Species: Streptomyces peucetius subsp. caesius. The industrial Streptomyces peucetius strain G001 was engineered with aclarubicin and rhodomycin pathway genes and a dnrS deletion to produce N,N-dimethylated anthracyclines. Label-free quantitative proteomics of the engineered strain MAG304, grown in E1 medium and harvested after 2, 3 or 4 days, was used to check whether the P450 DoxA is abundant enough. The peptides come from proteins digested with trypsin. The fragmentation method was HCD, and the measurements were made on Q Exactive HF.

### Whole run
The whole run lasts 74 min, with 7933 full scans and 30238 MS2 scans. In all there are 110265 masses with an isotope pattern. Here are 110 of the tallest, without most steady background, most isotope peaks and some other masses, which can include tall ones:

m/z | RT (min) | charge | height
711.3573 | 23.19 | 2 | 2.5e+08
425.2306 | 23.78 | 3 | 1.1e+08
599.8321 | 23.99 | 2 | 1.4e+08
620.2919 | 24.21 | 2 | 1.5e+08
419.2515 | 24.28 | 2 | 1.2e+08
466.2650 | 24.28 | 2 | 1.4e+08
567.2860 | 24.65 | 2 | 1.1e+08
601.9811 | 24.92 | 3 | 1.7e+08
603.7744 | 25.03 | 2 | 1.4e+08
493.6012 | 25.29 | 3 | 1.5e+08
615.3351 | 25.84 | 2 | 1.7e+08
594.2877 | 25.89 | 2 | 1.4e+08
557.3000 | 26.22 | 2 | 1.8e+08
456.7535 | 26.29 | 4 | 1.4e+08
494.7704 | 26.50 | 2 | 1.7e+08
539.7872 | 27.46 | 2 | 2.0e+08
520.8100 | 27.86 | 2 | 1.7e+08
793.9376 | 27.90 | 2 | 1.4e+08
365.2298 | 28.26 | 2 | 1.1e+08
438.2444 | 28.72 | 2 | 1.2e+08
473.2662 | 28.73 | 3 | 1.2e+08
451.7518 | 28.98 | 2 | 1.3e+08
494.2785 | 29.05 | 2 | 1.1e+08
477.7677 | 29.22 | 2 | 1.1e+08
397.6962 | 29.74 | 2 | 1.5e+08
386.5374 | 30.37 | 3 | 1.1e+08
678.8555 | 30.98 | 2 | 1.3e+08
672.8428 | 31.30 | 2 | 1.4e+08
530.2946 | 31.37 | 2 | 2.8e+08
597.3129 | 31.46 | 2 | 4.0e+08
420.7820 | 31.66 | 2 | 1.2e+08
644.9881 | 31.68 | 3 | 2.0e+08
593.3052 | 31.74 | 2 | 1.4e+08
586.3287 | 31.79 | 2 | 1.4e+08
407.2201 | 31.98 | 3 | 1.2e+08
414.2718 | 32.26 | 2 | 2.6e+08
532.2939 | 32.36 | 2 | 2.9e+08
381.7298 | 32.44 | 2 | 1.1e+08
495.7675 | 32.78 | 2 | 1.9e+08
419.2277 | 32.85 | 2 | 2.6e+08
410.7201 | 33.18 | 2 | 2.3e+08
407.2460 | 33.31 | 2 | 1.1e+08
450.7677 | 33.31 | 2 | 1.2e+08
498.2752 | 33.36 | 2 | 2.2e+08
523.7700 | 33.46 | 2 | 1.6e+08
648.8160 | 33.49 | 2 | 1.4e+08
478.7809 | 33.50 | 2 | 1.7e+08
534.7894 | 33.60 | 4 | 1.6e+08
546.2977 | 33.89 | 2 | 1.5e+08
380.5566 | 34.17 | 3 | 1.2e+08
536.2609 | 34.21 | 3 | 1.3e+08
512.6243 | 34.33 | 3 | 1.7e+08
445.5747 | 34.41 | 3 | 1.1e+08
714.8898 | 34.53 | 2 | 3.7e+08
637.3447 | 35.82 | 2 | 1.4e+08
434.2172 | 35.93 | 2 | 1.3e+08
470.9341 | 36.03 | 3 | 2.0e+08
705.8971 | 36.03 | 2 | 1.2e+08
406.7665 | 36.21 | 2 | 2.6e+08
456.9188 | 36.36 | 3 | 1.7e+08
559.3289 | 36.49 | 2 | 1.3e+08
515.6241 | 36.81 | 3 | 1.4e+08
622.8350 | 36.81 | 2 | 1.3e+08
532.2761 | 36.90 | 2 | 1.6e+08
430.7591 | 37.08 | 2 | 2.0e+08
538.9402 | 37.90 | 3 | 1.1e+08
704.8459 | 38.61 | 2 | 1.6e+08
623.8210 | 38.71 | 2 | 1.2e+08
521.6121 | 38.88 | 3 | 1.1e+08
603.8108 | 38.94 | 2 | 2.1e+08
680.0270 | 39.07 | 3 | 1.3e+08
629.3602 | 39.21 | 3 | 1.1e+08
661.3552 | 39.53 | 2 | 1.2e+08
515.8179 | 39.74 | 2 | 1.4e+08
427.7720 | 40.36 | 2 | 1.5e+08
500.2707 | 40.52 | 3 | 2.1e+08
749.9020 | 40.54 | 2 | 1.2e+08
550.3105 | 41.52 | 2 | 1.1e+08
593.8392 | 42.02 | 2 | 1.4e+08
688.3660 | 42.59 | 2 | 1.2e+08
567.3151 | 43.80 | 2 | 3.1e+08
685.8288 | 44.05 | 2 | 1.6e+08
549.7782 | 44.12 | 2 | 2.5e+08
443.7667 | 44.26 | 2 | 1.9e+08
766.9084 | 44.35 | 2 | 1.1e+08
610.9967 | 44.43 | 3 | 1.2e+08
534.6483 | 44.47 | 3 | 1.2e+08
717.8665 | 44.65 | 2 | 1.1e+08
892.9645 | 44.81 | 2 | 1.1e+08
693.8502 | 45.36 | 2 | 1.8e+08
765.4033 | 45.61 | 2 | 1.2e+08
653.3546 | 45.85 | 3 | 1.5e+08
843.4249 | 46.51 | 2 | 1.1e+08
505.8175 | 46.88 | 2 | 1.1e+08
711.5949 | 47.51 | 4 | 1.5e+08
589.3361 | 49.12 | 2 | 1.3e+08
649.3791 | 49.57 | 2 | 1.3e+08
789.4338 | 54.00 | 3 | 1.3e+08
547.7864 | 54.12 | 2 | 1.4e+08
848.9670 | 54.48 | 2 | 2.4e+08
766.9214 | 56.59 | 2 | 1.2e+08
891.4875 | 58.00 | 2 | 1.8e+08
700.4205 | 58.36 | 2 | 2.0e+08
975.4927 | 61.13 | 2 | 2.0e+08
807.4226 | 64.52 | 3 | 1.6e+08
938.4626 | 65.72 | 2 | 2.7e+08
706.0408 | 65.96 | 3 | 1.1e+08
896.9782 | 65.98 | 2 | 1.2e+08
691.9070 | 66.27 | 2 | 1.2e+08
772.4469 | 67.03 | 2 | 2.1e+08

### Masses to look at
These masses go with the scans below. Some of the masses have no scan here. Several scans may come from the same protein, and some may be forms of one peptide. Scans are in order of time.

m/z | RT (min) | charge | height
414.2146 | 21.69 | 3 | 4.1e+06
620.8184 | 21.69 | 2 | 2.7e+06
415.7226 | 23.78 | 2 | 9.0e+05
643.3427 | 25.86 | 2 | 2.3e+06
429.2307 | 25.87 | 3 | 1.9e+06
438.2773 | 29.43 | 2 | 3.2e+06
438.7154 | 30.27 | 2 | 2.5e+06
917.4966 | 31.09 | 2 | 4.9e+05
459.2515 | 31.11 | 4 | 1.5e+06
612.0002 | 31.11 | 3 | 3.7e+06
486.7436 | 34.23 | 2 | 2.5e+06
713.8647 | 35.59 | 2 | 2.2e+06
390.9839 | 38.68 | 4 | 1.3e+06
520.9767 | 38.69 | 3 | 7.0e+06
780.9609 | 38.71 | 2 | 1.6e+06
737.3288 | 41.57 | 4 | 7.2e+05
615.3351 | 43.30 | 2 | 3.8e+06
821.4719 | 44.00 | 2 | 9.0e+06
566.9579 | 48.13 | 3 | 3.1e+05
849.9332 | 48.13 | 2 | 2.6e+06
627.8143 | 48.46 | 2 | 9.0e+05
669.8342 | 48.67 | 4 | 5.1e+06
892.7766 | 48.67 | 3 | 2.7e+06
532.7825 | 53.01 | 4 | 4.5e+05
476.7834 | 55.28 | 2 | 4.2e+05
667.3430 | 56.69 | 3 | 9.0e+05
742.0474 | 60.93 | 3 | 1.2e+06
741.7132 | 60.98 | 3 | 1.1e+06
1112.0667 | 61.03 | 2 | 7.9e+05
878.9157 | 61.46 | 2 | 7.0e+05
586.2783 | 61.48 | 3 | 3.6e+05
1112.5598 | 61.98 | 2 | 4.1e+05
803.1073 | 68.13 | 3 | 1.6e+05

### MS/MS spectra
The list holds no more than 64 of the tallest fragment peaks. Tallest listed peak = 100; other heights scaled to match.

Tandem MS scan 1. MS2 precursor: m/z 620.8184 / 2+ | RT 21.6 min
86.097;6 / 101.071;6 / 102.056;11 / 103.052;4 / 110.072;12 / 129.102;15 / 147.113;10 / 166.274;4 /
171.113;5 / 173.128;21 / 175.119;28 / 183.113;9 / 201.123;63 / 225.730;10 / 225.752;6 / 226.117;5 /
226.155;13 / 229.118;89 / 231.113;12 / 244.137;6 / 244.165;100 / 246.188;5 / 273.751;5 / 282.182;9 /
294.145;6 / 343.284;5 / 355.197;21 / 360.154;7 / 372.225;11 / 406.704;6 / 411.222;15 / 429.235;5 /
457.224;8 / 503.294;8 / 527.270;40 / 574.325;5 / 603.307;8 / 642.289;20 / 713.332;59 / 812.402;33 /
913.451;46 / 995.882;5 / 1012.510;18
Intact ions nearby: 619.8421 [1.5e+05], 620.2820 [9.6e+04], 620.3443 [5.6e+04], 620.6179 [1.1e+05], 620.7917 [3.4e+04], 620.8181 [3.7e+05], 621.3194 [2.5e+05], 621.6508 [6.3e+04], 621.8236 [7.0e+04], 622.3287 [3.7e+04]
Marked peaks:
101.071,imm(Q)
102.056,imm(E)
110.072,imm(H)
171.113,int(VA)
175.119,y1
201.123,a2
229.118,b2
406.704,y7^2+
411.222,b4-18
429.235,b4
457.224,y8^2+
527.270,y4
713.332,y6
812.402,y7
913.451,y8
1012.510,y9
Top hit: VEVTVADSQHR (high)

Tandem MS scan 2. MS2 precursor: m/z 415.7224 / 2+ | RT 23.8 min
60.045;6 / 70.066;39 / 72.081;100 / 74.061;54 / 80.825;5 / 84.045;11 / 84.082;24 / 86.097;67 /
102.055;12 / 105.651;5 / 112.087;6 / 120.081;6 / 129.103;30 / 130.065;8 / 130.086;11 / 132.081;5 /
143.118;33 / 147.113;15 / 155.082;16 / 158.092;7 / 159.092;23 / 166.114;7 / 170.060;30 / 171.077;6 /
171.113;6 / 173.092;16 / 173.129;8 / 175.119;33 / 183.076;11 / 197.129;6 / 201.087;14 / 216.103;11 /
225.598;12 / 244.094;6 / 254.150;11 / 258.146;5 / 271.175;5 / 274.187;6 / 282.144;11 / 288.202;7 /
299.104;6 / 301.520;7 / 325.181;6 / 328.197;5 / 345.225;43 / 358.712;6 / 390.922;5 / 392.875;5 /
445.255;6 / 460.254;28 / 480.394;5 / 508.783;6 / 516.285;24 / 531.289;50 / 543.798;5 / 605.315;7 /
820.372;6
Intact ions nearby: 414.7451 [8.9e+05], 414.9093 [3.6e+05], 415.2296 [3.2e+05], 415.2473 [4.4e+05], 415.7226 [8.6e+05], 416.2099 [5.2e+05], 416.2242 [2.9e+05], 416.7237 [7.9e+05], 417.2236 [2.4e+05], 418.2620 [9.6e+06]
Marked peaks:
72.081,imm(V)
84.045,imm(E-18)
86.097,imm(L/I)
102.055,a1
112.087,imm(R-17)
143.118,int(AV-28)
158.092,y1-17
171.113,int(AV)
173.092,a2
175.119,y1
183.076,b2-18
201.087,b2
244.094,int(ADG)
271.175,y2-17
282.144,b3-18
288.202,y2
328.197,y3-17
345.225,y3
460.254,y4
531.289,y5
Top hit: EAVADGLR (high)
Source protein: FAD-binding protein (OGH68_27955, A0ABY6IGU8)

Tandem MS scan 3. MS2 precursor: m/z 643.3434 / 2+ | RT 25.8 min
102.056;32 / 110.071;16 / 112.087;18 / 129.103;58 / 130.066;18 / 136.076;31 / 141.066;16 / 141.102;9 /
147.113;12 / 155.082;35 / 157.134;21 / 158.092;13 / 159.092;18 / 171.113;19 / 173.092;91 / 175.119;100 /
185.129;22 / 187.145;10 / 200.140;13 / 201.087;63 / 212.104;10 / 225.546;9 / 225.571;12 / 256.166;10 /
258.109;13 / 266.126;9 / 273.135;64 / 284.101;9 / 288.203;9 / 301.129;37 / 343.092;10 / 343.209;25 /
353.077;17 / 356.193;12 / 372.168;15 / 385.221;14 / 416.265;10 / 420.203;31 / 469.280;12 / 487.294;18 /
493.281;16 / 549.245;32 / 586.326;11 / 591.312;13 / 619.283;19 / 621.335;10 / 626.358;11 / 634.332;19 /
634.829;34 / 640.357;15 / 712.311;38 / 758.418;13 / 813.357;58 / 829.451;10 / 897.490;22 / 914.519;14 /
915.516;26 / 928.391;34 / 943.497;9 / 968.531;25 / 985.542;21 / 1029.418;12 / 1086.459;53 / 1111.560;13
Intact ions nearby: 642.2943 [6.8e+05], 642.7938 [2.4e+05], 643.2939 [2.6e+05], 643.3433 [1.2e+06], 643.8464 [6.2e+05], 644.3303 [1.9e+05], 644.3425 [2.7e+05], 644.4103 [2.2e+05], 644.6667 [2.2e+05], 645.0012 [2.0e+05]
Marked peaks:
112.087,imm(R-17)
158.092,y1-17
159.092,imm(W)
175.119,y1
273.135,a2
284.101,b2-17
301.129,b2
343.209,y3
372.168,b3
493.281,y10^2+
586.326,y11^2+
634.332,parent-18^2+
634.829,parent-17^2+
640.357,y6-17
897.490,y9-17
914.519,y9
968.531,y10-17
1111.560,b11
Top hit: NWAGTVASRPAR (fairly high)
Source protein: FAD-binding protein (OGH68_27955, A0ABY6IGU8)

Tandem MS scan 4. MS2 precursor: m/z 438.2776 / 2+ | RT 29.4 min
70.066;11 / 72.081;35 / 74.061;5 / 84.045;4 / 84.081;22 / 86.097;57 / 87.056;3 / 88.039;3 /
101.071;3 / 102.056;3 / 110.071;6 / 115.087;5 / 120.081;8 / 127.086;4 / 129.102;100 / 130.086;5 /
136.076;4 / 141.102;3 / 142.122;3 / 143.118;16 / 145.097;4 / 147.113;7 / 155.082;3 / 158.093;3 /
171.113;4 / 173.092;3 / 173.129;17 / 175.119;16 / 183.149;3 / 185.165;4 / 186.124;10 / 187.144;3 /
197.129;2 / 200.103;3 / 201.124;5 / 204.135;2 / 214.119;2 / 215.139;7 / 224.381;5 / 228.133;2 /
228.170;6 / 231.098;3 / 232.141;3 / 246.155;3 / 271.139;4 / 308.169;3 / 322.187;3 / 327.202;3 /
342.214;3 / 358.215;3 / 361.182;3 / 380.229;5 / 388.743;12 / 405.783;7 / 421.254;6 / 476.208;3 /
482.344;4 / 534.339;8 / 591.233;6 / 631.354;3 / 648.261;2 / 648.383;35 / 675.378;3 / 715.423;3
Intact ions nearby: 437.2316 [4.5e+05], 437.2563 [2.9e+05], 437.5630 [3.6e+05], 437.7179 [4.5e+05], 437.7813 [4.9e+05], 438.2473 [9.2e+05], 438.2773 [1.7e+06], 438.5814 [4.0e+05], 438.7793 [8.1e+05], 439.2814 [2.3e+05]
Marked peaks:
72.081,imm(V)
84.081,imm(K-17)
86.097,imm(L/I)
87.056,imm(N)
120.081,imm(F)
158.093,y1-17
175.119,y1
228.170,b2
322.187,y2
327.202,int(NLV)
342.214,b3
380.229,y6-17^2+
388.743,y6^2+
421.254,y3
534.339,y4
631.354,y5-17
648.383,y5
Top hit: VKNLVFR (high)

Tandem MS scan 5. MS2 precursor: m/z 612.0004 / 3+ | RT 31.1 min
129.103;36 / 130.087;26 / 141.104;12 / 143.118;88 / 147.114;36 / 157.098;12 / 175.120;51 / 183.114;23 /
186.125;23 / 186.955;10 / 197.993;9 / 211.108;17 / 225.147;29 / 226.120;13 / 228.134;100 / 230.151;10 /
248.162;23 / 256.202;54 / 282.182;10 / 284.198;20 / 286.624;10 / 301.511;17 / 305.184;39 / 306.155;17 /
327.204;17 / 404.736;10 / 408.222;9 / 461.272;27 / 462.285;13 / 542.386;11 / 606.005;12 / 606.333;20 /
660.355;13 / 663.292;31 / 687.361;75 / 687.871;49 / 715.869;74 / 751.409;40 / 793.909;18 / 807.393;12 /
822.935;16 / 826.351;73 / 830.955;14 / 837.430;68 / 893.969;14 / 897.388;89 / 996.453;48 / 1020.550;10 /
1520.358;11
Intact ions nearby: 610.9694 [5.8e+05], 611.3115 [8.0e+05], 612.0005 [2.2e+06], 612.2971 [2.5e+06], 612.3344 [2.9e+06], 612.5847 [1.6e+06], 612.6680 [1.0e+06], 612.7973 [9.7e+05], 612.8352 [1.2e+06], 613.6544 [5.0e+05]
Marked peaks:
129.103,y1-18
130.087,y1-17
147.114,y1
230.151,y2-18
248.162,y2
305.184,y3
461.272,y5
606.005,parent-18^3+
606.333,parent-17^3+
687.361,b12^2+
715.869,b13^2+
793.909,b15^2+
Top hit: RYERPLLASATDGVGTK (fairly high)
Source protein: Phosphoribosylformylglycinamidine cyclo-ligase (purM, A0ABY6I8B9)
Probably co-isolated: LNVAYNC[Carbamidomethyl]VDR, 2+, precursor 612.30. Ions: y1 175.120, b2 228.134, b3 327.204, y5 663.292, y6 826.351, y7 897.388, y8 996.453

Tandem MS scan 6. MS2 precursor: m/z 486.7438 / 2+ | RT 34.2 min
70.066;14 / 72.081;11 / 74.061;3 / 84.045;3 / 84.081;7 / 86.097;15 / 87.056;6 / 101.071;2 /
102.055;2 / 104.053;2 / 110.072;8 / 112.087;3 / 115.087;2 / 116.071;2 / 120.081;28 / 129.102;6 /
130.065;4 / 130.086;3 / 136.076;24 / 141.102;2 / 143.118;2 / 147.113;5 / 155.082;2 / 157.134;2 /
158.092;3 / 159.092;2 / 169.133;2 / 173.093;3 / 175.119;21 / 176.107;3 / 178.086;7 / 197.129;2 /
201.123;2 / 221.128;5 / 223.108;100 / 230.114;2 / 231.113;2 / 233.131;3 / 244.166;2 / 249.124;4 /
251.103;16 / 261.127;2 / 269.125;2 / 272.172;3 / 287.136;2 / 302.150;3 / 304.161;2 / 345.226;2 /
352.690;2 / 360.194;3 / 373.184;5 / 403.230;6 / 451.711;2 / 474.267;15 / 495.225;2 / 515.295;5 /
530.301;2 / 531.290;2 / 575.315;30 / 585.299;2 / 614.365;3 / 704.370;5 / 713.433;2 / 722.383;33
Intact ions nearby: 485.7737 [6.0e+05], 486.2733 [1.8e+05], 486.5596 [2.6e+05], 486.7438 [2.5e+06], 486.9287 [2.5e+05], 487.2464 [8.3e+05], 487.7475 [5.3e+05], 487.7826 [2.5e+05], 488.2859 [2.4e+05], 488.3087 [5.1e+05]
Marked peaks:
72.081,imm(V)
74.061,imm(T)
84.045,imm(E-18)
102.055,imm(E)
112.087,imm(R-17)
120.081,imm(F)
136.076,imm(Y)
155.082,int(TA-18)
158.092,y1-17
173.093,int(TA)
175.119,y1
221.128,int(FT-28)
223.108,a2
231.113,int(FT-18)
249.124,int(FT)
251.103,b2
287.136,y2-17
304.161,y2
352.690,y6-18^2+
403.230,y3
474.267,y4
575.315,y5
704.370,y6-18
722.383,y6
Top hit: SYFTAVER (high)
Source protein: FAD-binding protein (OGH68_27955, A0ABY6IGU8)

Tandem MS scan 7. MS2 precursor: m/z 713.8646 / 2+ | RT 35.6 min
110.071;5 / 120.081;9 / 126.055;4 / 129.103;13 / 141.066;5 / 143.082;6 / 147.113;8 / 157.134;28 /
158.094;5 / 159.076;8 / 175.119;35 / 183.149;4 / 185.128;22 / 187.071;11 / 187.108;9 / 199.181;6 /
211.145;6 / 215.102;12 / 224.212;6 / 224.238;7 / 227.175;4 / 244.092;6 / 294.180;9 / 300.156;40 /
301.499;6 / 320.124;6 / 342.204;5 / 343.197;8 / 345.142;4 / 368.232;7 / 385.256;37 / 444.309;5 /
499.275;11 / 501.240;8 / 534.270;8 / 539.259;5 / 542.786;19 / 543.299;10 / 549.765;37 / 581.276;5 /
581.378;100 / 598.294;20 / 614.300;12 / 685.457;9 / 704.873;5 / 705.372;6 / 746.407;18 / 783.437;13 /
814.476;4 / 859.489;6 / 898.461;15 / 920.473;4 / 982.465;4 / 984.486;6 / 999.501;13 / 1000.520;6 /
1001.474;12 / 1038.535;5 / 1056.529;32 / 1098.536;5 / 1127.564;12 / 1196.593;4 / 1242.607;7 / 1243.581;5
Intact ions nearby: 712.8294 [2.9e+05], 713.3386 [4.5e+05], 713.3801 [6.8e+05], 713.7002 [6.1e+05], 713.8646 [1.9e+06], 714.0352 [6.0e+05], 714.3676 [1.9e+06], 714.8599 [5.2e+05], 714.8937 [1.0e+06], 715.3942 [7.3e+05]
Marked peaks:
141.066,int(GT-18)
157.134,a2
158.094,y1-17
159.076,int(GT)
175.119,y1
183.149,int(PL-28)
185.128,b2
187.071,int(AD)
211.145,int(PL)
244.092,int(DAG)
294.180,int(PVP)
300.156,b3
345.142,int(DAGT)
368.232,y3-17
385.256,y3
581.378,y5
783.437,y7
898.461,y8
999.501,y9
1038.535,y10-18
1056.529,y10
1127.564,y11
1242.607,y12
Top hit: LADAGTDSDPVPLR (high)

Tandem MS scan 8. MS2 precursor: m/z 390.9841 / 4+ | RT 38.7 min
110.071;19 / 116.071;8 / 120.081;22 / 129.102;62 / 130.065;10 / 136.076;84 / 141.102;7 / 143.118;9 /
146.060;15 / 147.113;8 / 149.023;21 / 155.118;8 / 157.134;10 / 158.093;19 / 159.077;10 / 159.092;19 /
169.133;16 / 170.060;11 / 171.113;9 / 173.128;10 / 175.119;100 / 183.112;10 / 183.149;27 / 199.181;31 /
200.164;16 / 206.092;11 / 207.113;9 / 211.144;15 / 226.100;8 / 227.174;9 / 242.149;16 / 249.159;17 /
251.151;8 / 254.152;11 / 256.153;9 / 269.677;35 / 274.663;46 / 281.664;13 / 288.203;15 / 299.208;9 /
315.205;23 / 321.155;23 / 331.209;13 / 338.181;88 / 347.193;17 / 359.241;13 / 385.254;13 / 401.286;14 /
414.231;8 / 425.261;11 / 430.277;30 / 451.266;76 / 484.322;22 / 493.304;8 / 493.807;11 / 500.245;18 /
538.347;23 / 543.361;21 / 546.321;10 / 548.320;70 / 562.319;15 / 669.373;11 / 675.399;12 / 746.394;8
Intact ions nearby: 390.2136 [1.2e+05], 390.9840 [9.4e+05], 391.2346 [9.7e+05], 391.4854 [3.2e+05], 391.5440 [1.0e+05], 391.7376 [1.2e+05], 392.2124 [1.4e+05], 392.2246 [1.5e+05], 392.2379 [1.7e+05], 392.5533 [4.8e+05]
Marked peaks:
136.076,imm(Y)
141.102,b3-18^2+
143.118,int(AV-28)
158.093,y1-17
159.077,int(TG)
171.113,int(AV)
175.119,y1
183.112,b2-17
183.149,int(LP-28)
211.144,int(LP)
274.663,y4^2+
299.208,b3
321.155,y2-17
331.209,y5^2+
338.181,y2
414.231,b4
451.266,y3
548.320,y4
Top hit: KAVDKITGSLPLYR (high)

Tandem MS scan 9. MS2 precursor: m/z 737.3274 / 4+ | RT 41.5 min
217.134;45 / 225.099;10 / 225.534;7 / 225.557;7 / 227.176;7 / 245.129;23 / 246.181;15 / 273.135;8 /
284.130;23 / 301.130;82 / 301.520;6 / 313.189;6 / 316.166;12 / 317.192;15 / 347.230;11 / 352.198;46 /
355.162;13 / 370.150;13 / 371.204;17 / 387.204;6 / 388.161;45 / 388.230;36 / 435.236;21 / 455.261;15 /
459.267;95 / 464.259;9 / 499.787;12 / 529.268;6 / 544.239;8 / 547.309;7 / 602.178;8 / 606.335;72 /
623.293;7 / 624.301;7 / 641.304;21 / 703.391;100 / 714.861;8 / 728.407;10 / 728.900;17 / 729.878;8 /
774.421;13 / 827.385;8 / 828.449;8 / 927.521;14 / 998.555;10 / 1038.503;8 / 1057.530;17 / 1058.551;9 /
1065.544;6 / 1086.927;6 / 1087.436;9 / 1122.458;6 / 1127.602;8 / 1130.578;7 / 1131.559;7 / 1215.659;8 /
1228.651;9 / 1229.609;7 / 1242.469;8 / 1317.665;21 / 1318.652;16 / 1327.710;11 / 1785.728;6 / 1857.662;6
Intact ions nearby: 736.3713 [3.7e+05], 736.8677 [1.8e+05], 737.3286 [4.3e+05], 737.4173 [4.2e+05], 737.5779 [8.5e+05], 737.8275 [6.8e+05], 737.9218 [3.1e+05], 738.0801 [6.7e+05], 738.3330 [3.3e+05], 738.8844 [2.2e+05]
Marked peaks:
217.134,int(PF-28)
225.099,int(HS)
245.129,int(PF)
273.135,a2
301.130,b2
316.166,int(APF)
317.192,y3
352.198,y7^2+
355.162,int(PGEA)
370.150,b3-18
371.204,y4-17
387.204,int(APFA)
388.161,b3
388.230,y4
459.267,y5
529.268,y11^2+
544.239,int(PYPGE)
606.335,y6
623.293,b6-18
641.304,b6
703.391,y7
774.421,y8
827.385,b7
1057.530,y11
1086.927,b19^2+
1087.436,b19^2+ M+1
1122.458,b20^2+
1317.665,y13
Top hit: YHSPGVWSNSC[Carbamidomethyl]C[Carbamidomethyl]GHPYPGEAPFAAAAR (fairly high)
Source protein: Isopentenyl-diphosphate Delta-isomerase (idi, A0ABY6IIV8)
Probably co-isolated: RVDATLATVAETVK, 2+, precursor 737.42. Ions: y2 246.181, y3 347.230, y5 547.309, b9 927.521, b11 1127.602, b12 1228.651

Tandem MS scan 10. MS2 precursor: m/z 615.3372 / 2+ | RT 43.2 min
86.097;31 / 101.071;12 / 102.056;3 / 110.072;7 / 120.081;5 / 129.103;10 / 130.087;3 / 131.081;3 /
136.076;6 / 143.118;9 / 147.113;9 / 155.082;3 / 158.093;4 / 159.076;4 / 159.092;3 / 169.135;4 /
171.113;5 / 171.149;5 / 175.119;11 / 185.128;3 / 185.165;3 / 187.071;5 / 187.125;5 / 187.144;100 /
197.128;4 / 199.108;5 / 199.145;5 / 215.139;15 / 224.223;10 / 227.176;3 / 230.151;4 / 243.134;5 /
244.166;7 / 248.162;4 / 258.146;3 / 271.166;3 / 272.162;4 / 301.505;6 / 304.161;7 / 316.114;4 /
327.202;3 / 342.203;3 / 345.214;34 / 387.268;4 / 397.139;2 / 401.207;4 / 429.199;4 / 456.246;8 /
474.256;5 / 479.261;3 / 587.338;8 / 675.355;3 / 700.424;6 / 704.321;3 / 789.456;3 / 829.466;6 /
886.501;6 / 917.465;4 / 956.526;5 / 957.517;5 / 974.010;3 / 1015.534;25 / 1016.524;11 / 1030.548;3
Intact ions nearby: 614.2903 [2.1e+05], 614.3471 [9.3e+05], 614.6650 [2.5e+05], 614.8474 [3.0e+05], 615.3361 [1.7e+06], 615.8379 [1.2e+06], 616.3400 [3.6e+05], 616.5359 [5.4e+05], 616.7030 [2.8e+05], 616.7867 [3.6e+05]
Marked peaks:
86.097,imm(L/I)
102.056,imm(E)
129.103,y1-18
130.087,y1-17
143.118,int(LG-28)
147.113,y1
159.076,int(GE-28)
171.113,int(LG)
187.071,int(GE)
187.144,a2
197.128,b2-18
199.108,int(PT)
215.139,b2
227.176,int(LL)
230.151,y2-18
243.134,int(EL)
244.166,a3
248.162,y2
272.162,b3
316.114,int(GEE)
327.202,y3-18
342.203,y6-17^2+
345.214,y3
401.207,b4
429.199,int(LGEE)
456.246,y4-18
474.256,y4
587.338,y5
700.424,y6
829.466,y7
1015.534,y9
Top hit: TLGEELLEPTK (high)
Source protein: Phosphoribosylformylglycinamidine cyclo-ligase (purM, A0ABY6I8B9)

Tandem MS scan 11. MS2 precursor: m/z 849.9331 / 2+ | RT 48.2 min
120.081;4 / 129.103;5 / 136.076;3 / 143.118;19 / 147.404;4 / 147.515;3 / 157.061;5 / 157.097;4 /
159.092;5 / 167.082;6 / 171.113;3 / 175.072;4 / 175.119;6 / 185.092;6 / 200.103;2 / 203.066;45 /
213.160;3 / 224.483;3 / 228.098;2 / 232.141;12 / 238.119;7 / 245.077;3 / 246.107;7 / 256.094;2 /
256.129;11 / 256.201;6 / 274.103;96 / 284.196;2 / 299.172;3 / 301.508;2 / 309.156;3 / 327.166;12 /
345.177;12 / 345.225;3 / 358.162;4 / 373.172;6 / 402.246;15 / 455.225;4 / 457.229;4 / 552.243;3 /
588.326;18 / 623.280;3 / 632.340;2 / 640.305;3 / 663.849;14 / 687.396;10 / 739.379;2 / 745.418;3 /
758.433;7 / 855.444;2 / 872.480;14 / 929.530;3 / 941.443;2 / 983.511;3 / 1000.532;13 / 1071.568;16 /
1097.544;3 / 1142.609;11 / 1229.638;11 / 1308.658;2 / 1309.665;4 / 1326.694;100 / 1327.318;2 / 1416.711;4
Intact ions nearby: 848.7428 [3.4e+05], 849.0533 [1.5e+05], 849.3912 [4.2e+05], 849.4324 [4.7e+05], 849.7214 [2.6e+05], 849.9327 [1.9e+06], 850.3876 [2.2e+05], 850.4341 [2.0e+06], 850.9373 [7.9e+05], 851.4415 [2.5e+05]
Marked peaks:
143.118,int(AV-28)
157.097,int(PS-28)
159.092,imm(W)
167.082,int(PS-18)
171.113,int(AV)
175.072,a2
175.119,y1
185.092,int(PS)
200.103,int(AQ)
203.066,b2
232.141,y2
238.119,int(PSA-18)
246.107,a3
256.094,b3-18
256.129,int(PSA)
274.103,b3
327.166,int(PSAA)
345.177,a4
345.225,y3
373.172,b4
402.246,y4
455.225,int(PSAAQ)
588.326,y5
663.849,y13^2+
687.396,y6
758.433,y7
855.444,y8-17
872.480,y8
983.511,y9-17
1000.532,y9
1071.568,y10
1142.609,y11
1229.638,y12
1309.665,y13-17
1326.694,y13
Top hit: SDAVPSAAQNAVWGLGR (high)

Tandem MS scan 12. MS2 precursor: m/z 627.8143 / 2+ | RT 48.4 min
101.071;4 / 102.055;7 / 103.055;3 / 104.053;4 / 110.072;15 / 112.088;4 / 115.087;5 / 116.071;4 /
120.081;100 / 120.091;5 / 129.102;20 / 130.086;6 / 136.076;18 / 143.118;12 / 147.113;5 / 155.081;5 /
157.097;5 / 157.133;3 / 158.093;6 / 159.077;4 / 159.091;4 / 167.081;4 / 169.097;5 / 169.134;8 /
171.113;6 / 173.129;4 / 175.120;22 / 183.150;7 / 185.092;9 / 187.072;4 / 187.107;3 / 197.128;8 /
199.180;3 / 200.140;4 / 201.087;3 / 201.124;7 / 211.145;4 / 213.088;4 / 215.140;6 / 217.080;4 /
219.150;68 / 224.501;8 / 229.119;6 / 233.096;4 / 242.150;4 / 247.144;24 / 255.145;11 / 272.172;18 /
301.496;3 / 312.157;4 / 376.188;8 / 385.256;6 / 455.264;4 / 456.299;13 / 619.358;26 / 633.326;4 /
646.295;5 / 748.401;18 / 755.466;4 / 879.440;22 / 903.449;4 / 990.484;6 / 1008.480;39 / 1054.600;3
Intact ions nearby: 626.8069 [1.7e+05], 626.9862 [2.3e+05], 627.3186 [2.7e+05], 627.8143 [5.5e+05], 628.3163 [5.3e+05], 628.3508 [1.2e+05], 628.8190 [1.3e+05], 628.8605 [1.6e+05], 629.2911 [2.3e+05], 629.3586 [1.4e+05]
Marked peaks:
102.055,imm(E)
104.053,imm(M)
112.088,imm(R-17)
120.081,imm(F)
136.076,imm(Y)
158.093,y1-17
175.120,y1
183.150,int(LP-28)
201.124,int(VE-28)
211.145,int(LP)
219.150,a2
229.119,int(VE)
247.144,b2
255.145,y2-17
272.172,y2
376.188,b3
385.256,y3
456.299,y4
619.358,y5
748.401,y6
879.440,y7
990.484,y8-18
1008.480,y8
Top hit: FVEMEYALPR (high)
Source protein: FAD-binding protein (OGH68_27955, A0ABY6IGU8)

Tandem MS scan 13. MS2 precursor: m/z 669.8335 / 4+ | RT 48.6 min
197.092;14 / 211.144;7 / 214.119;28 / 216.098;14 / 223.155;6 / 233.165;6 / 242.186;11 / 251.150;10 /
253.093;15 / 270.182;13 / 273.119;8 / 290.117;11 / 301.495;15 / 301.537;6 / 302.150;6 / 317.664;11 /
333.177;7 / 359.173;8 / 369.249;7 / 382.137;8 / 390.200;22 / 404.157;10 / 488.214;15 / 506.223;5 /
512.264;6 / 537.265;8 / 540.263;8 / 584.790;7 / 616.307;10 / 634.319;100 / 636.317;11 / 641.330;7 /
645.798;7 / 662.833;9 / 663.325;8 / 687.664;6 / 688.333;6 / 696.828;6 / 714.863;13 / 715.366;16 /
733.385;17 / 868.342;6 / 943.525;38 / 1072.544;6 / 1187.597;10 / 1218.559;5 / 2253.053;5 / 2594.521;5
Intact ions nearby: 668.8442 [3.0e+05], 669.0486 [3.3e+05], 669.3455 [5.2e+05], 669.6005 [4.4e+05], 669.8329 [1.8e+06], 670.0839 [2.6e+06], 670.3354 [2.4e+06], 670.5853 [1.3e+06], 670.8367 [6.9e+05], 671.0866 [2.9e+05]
Marked peaks:
197.092,b2-17
211.144,int(PI)
214.119,b2
216.098,int(NT)
223.155,int(IH-28)
251.150,int(IH)
253.093,int(HD)
273.119,int(NTG)
290.117,int(TGM)
302.150,int(PFG)
317.664,y6^2+
333.177,y3
359.173,int(PFGG)
382.137,int(HDE)
390.200,y4
404.157,int(NTGM)
488.214,int(PFGGE)
537.265,y5
616.307,b6
634.319,y6
662.833,y12^2+
687.664,y19^3+
715.366,y7-18
733.385,y7
943.525,y9
1187.597,y11
Top hit: VNTGMIHINDGTVHDEPIVPFGGEK (fairly high)

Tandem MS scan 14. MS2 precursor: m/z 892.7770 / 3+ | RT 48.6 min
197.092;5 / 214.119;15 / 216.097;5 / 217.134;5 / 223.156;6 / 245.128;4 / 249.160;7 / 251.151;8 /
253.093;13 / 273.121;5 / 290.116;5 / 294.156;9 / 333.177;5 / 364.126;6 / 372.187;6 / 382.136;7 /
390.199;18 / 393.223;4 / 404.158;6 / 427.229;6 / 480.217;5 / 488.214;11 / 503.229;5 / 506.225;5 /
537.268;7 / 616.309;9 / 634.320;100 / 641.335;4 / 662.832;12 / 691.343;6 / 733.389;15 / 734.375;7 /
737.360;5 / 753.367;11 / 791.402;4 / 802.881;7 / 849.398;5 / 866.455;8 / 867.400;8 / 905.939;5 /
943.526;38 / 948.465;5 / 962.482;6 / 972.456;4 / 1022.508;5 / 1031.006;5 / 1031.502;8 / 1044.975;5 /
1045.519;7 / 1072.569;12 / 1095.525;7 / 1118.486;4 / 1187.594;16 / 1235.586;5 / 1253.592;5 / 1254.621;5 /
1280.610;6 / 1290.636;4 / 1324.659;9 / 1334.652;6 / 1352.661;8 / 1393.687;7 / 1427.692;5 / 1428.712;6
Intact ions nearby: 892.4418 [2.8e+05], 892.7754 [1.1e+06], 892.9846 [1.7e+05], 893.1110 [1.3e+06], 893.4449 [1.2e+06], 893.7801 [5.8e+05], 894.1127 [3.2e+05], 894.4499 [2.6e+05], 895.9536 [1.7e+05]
The same neutral mass as scan 13, at another charge and at about the same time. The peaks in common include scan 13's y3, y4, y5, y6, y7, y9, y11 and y12^2+.
Marked peaks:
197.092,b2-17
214.119,b2
216.097,int(NT)
217.134,int(PF-28)
223.156,int(IH-28)
245.128,int(PF)
251.151,int(IH)
253.093,int(HD)
273.121,int(NTG)
290.116,int(TGM)
333.177,y3
364.126,int(HDE-18)
372.187,b4
382.136,int(HDE)
390.199,y4
404.158,int(NTGM)
480.217,int(HIND)
488.214,int(PFGGE)
503.229,b5
537.268,y5
616.309,b6
634.320,y6
662.832,y12^2+
733.389,y7
753.367,b7
791.402,y15^2+
802.881,b15^2+
866.455,b8
867.400,b16^2+
905.939,y17^2+
943.526,y9
962.482,y18^2+
1031.006,y19^2+
1031.502,y19^2+ M+1
1072.569,y10
1095.525,b10
1187.594,y11
1235.586,b12-18
1253.592,b12
1280.610,y24-17^2+
1324.659,y12
1334.652,b13-18
1352.661,b13
Top hit: VNTGMIHINDGTVHDEPIVPFGGEK (high)

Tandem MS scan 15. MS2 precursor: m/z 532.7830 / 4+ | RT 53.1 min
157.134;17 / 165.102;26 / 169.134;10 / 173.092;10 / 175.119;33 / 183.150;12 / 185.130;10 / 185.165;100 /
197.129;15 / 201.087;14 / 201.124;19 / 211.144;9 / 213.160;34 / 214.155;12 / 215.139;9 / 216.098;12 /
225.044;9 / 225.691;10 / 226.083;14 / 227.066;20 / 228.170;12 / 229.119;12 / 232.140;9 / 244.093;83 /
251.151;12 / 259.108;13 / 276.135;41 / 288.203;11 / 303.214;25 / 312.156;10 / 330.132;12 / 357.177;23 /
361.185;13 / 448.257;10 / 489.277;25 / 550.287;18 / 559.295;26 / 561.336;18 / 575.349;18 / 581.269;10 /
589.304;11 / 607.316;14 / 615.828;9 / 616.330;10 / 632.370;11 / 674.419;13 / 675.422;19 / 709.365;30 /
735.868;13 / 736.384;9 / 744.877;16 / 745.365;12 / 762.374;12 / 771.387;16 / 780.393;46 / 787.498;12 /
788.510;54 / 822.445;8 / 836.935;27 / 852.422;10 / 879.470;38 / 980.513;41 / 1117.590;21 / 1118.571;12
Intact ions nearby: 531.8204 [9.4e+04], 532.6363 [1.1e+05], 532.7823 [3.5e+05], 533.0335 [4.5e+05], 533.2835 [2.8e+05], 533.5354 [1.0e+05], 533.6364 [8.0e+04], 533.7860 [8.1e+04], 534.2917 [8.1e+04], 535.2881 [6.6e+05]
Marked peaks:
157.134,int(LA-28)
173.092,int(AE-28)
185.130,int(LA)
185.165,a2
201.087,int(AE)
201.124,int(LD-28)
213.160,b2
216.098,int(DQ-28)
229.119,int(LD)
244.093,int(DQ)
251.151,int(LH)
303.214,y2
330.132,int(AEE)
357.177,int(LDQ)
489.277,y4
550.287,y10-18^2+
559.295,y10^2+
607.316,y11-17^2+
615.828,y11^2+
616.330,y11^2+ M+1
709.365,y6
735.868,y13-18^2+
744.877,y13^2+
771.387,y14-18^2+
780.393,y14^2+
822.445,y7
836.935,y15^2+
879.470,y8
980.513,y9
1117.590,y10
Top hit: VLDQLAEELHTGLGYADRK (high)
Source protein: Glutamate-cysteine ligase family protein (OGH68_05535, A0ABY6I2I7)

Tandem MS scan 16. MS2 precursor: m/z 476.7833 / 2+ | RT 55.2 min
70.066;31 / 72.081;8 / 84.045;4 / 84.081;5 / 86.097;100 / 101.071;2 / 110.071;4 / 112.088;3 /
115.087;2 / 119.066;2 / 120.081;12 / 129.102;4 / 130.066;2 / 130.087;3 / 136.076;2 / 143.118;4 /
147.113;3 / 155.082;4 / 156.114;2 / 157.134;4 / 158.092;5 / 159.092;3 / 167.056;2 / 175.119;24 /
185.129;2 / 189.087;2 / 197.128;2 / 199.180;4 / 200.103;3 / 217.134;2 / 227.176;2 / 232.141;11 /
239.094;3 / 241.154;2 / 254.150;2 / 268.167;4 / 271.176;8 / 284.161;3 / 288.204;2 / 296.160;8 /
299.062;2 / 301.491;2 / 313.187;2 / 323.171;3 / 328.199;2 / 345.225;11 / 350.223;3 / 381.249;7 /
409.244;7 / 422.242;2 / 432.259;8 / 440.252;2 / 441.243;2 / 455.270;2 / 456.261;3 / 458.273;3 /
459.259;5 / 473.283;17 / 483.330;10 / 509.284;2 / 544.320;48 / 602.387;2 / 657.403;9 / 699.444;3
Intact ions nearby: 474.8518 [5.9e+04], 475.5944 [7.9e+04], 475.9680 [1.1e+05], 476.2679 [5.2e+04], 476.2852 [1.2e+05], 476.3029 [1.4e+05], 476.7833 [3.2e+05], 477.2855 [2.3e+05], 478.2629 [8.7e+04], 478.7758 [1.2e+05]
Marked peaks:
84.045,a1
86.097,imm(L/I)
101.071,imm(Q)
112.088,imm(R-17)
155.082,a2
157.134,int(AL-28)
158.092,y1-17
175.119,y1
185.129,int(AL)
199.180,int(LL-28)
200.103,int(AQ)
227.176,int(LL)
232.141,y2
268.167,a3
296.160,b3
313.187,int(LAQ)
328.199,y3-17
345.225,y3
381.249,a4
409.244,b4
455.270,y4-18
456.261,y4-17
473.283,y4
544.320,y5
657.403,y6
Top hit: [Gln->pyro-Glu]-QALLAQLGR (high)

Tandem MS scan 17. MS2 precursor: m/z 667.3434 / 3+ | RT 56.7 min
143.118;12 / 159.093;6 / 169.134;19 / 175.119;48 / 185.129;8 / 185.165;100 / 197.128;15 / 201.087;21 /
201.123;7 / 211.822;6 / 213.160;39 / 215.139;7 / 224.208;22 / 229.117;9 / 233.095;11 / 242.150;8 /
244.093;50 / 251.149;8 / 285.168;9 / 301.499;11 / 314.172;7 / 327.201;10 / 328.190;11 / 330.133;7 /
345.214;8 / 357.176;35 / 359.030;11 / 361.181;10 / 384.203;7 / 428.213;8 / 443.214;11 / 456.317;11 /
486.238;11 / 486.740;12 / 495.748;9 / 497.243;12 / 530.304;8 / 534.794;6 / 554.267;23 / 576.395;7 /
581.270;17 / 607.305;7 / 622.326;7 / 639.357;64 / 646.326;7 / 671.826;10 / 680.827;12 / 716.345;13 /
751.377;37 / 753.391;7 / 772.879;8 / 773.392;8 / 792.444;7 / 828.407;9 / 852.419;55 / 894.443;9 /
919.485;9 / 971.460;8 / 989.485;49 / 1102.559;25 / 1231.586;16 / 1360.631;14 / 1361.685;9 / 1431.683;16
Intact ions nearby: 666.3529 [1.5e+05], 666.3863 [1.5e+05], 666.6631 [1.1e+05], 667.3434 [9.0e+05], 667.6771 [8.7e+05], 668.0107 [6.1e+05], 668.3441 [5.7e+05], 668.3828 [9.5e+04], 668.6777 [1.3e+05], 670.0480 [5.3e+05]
Relative to scan 15, this peptide measures about 128.09 Da lighter. The peaks in common include that scan's b2. Moved by the same mass: scan 15's y2 to 175.119 (y1 here), y4 to 361.181 (y3 here), y6 to 581.270 (y5 here), y8 to 751.377 (y7 here), y9 to 852.419 (y8 here).
Marked peaks:
175.119,y1
185.129,int(LA)
185.165,a2
201.087,int(AE)
201.123,int(LD-28)
213.160,b2
229.117,int(LD)
242.150,int(QL)
244.093,int(DQ)
251.149,int(LH)
314.172,int(LAE)
328.190,b3
357.176,int(LDQ)
361.181,y3
428.213,int(DQLA)
443.214,int(LAEE)
486.238,y9-18^2+
486.740,y9-18^2+ M+1
581.270,y5
607.305,y11-18^2+
671.826,y12-18^2+
680.827,y12^2+
716.345,y13^2+
751.377,y7
772.879,y14^2+
828.407,y15-17^2+
852.419,y8
894.443,y16^2+
971.460,y9-18
989.485,y9
1102.559,y10
1231.586,y11
1360.631,y12
1431.683,y13
Top hit: VLDQLAEELHTGLGYADR (high)
Source protein: Glutamate-cysteine ligase family protein (OGH68_05535, A0ABY6I2I7)

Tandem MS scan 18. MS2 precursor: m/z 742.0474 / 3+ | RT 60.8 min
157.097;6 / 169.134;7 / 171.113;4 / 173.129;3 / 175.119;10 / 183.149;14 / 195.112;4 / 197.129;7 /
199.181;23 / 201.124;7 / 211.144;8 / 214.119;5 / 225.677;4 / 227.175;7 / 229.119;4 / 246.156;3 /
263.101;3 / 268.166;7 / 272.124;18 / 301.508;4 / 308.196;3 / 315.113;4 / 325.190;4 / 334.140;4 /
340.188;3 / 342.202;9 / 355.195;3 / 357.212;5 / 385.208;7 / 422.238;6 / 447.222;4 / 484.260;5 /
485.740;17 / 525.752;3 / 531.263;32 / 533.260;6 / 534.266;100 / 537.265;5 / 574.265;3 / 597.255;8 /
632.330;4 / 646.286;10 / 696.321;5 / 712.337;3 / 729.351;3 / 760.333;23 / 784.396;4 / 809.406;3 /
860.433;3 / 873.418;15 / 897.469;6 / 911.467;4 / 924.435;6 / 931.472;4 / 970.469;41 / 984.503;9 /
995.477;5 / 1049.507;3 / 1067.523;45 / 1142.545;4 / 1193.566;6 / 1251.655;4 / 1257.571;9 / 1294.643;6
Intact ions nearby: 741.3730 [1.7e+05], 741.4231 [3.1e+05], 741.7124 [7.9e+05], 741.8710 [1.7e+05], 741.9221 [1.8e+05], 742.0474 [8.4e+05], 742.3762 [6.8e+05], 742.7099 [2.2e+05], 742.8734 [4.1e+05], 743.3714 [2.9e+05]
Marked peaks:
157.097,b2
171.113,int(IG)
173.129,int(SI-28)
175.119,y1
183.149,int(LP-28)
195.112,int(PP)
201.124,int(SI)
211.144,int(LP)
214.119,int(VN)
229.119,int(DI)
246.156,y2
268.166,int(GLP)
272.124,b3
308.196,int(LPP)
325.190,int(PLN)
357.212,a4
385.208,b4
422.238,int(PPLN)
485.740,y9^2+
525.752,y10-17^2+
531.263,y5
534.266,y10^2+
537.265,int(PPLND)
646.286,y6
712.337,b7-17
760.333,y7
873.418,y8
911.467,b9-18
970.469,y9
1049.507,y10-18
1067.523,y10
1294.643,y13
Top hit: GVDIVNMSIGGLPPLNDGNNAR at M+1 (high)

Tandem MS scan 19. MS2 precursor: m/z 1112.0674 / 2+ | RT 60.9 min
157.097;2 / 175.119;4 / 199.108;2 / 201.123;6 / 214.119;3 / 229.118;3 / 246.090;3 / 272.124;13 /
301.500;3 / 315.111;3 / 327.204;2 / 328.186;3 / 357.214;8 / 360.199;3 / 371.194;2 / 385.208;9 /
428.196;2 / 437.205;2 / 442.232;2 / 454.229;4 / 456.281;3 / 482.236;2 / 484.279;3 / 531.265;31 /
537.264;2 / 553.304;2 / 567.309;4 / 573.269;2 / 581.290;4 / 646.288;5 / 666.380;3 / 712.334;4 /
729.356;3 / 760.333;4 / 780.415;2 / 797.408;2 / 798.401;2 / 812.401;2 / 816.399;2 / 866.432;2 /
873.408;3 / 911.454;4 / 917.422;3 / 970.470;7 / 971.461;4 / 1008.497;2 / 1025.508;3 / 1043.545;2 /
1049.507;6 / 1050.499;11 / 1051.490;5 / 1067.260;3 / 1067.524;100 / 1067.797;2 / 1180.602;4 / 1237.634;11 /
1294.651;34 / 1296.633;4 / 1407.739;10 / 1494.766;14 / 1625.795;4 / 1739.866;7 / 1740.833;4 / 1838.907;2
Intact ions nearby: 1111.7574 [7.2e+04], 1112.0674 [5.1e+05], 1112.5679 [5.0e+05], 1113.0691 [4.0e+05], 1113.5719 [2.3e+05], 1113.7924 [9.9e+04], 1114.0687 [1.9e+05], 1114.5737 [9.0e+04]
Marked peaks:
157.097,b2
175.119,y1
201.123,int(SI)
214.119,int(VN)
229.118,int(DI)
246.090,int(NM)
272.124,b3
327.204,int(IVN)
328.186,int(VDI)
357.214,a4
360.199,y3
385.208,b4
442.232,int(DIVN)
456.281,a5
484.279,b5
531.265,y5
537.264,int(PPLND)
581.290,b6-17
646.288,y6
712.334,b7-17
729.356,b7
760.333,y7
816.399,b8
873.408,y8
911.454,b9-18
970.470,y9
1025.508,b11-18
1049.507,y10-18
1050.499,y10-17
1067.524,y10
1180.602,y11
1237.634,y12
1294.651,y13
1407.739,y14
1494.766,y15
1625.795,y16
1739.866,y17
1838.907,y18
Top hit: GVDIVNMSIGGLPPLNDGNNAR (high)

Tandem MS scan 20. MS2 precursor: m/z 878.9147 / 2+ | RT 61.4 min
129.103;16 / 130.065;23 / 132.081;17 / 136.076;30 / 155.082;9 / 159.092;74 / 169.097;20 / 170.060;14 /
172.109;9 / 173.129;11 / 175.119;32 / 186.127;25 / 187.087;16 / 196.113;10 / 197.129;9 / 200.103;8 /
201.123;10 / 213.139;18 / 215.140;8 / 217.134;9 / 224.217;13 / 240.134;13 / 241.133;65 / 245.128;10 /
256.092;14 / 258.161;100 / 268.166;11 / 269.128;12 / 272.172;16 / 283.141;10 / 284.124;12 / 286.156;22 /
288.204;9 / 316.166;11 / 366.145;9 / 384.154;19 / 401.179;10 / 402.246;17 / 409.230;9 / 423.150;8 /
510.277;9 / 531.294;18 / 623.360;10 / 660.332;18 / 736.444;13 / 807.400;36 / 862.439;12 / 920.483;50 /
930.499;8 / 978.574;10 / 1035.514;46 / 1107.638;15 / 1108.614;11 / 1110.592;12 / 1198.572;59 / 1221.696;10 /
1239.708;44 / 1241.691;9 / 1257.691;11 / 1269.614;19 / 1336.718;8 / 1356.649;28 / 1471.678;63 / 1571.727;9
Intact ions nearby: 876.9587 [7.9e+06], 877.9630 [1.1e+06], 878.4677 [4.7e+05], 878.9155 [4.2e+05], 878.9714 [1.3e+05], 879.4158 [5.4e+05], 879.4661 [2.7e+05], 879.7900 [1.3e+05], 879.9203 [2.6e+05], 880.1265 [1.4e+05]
Marked peaks:
136.076,imm(Y)
159.092,imm(W)
175.119,y1
258.161,a2
286.156,b2
288.204,y2
401.179,b3
402.246,y3
531.294,y4
660.332,y5
807.400,y6
920.483,y7
1035.514,y8
1198.572,y9
1269.614,y10
1356.649,y11
1471.678,y12
Top hit: WVDSAYDLFEENIR (high)
Source protein: Glutamate-cysteine ligase family protein (OGH68_05535, A0ABY6I2I7)
Probably co-isolated: ISGYDLEELLLTHPR, 2+, precursor 878.47. Ions: b2 201.123, y2 272.172, y3 409.230, y4 510.277, y5 623.360, y6 736.444, y8 978.574

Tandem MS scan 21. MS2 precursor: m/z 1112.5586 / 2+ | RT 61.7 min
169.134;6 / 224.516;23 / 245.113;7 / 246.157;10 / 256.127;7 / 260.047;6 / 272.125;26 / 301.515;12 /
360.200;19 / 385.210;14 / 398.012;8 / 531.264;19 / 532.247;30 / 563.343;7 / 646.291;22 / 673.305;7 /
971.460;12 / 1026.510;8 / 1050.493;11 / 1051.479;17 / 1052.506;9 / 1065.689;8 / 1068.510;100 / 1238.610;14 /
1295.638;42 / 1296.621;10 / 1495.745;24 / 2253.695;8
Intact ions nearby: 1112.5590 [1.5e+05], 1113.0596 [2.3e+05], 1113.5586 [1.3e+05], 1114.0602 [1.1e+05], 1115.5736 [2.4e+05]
Compared with scan 19, this peptide measures about 0.98 Da heavier. Recurring here: scan 19's b3, b4, y3, y5 and y6. Shifted by that mass: scan 19's y9 to 971.460, y10 to 1068.510, y12 to 1238.610, y13 to 1295.638, y15 to 1495.745.
Marked peaks:
246.157,y2
272.125,b3
360.200,y3
385.210,b4
531.264,y5
646.291,y6
971.460,y9
1050.493,y10-18
1051.479,y10-17
1068.510,y10
1238.610,y12
1295.638,y13
1495.745,y15
Top hit: GVDIVNMSIGGLPPLN[Deamidated]DGNNAR (fairly high) / GVDIVNMSIGGLPPLNDGN[Deamidated]NAR (very low)

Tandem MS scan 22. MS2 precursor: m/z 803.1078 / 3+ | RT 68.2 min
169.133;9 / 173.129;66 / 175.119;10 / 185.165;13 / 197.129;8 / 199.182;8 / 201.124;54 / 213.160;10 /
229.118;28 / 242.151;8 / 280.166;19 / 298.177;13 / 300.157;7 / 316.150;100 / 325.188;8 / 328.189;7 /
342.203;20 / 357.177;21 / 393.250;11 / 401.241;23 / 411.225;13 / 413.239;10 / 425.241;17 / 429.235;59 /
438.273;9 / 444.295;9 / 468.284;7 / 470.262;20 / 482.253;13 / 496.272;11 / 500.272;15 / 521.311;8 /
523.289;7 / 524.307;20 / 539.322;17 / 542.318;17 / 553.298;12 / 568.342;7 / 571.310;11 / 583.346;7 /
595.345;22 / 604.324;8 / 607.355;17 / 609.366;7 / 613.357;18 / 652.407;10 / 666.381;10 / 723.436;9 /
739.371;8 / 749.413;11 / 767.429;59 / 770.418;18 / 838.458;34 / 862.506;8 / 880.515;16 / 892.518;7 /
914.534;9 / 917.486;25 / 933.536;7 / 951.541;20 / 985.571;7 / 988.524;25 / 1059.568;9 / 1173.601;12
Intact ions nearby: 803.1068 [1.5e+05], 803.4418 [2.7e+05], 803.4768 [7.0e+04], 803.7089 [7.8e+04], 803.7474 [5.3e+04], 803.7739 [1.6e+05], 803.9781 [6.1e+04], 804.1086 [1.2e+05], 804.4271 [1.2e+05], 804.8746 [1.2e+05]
Marked peaks:
175.119,y1
185.165,a2
213.160,b2
438.273,b5
444.295,y4
607.355,y5
770.418,y6
917.486,y7
988.524,y8
1059.568,y9
1173.601,y10
Top hit: VLPAGPTVTDVIANAAFYYGLVR (fairly high)
Source protein: Glutamate-cysteine ligase family protein (OGH68_05535, A0ABY6I2I7)

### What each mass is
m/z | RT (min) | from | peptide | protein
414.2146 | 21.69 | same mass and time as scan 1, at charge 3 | VEVTVADSQHR | -
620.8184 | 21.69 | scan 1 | VEVTVADSQHR | -
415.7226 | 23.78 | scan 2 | EAVADGLR | FAD-binding protein (A0ABY6IGU8)
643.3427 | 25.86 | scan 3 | NWAGTVASRPAR | FAD-binding protein (A0ABY6IGU8)
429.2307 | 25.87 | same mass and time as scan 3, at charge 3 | NWAGTVASRPAR | FAD-binding protein (A0ABY6IGU8)
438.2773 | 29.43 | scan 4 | VKNLVFR | -
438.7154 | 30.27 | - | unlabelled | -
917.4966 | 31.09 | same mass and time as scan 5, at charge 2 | RYERPLLASATDGVGTK | purM
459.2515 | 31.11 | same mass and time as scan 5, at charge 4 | RYERPLLASATDGVGTK | purM
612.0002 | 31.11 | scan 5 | RYERPLLASATDGVGTK | purM
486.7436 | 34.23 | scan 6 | SYFTAVER | FAD-binding protein (A0ABY6IGU8)
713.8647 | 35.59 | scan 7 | LADAGTDSDPVPLR | -
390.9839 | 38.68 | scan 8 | KAVDKITGSLPLYR | -
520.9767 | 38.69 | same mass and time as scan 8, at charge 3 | KAVDKITGSLPLYR | -
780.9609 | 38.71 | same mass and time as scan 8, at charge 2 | KAVDKITGSLPLYR | -
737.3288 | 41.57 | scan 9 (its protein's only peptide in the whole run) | YHSPGVWSNSC[Carbamidomethyl]C[Carbamidomethyl]GHPYPGEAPFAAAAR | idi (rests on one peptide)
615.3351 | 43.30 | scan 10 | TLGEELLEPTK | purM
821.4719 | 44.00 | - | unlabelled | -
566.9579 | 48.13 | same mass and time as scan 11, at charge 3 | SDAVPSAAQNAVWGLGR | -
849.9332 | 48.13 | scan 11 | SDAVPSAAQNAVWGLGR | -
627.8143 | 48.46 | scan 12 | FVEMEYALPR | FAD-binding protein (A0ABY6IGU8)
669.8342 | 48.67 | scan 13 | VNTGMIHINDGTVHDEPIVPFGGEK | -
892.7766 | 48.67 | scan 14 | VNTGMIHINDGTVHDEPIVPFGGEK | -
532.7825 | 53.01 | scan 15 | VLDQLAEELHTGLGYADRK | Glutamate-cysteine ligase family protein (A0ABY6I2I7)
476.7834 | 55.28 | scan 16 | [Gln->pyro-Glu]-QALLAQLGR | -
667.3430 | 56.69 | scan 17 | VLDQLAEELHTGLGYADR | Glutamate-cysteine ligase family protein (A0ABY6I2I7)
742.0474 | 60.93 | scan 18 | GVDIVNMSIGGLPPLNDGNNAR at M+1 | -
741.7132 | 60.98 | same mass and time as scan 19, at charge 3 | GVDIVNMSIGGLPPLNDGNNAR | -
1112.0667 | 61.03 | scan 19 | GVDIVNMSIGGLPPLNDGNNAR | -
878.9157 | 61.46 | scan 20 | WVDSAYDLFEENIR | Glutamate-cysteine ligase family protein (A0ABY6I2I7)
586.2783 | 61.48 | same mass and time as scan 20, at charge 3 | WVDSAYDLFEENIR | Glutamate-cysteine ligase family protein (A0ABY6I2I7)
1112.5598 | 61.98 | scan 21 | GVDIVNMSIGGLPPLN[Deamidated]DGNNAR (site uncertain) | -
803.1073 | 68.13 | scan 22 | VLPAGPTVTDVIANAAFYYGLVR | Glutamate-cysteine ligase family protein (A0ABY6I2I7)

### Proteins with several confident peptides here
- Scans 2, 3, 6 and 12: 4 peptides of FAD-binding protein (OGH68_27955, A0ABY6IGU8). These scans cover residues 14-25, 41-48, 307-316 and 376-383 of its 439 residues.
- Scans 5 and 10: 2 peptides of Phosphoribosylformylglycinamidine cyclo-ligase (purM, A0ABY6I8B9). These scans cover residues 67-83 and 232-242 of its 367 residues.
- Scans 15, 17, 20 and 22: 4 peptides of Glutamate-cysteine ligase family protein (OGH68_05535, A0ABY6I2I7). These scans cover residues 98-116, 265-278 and 337-359 of its 502 residues.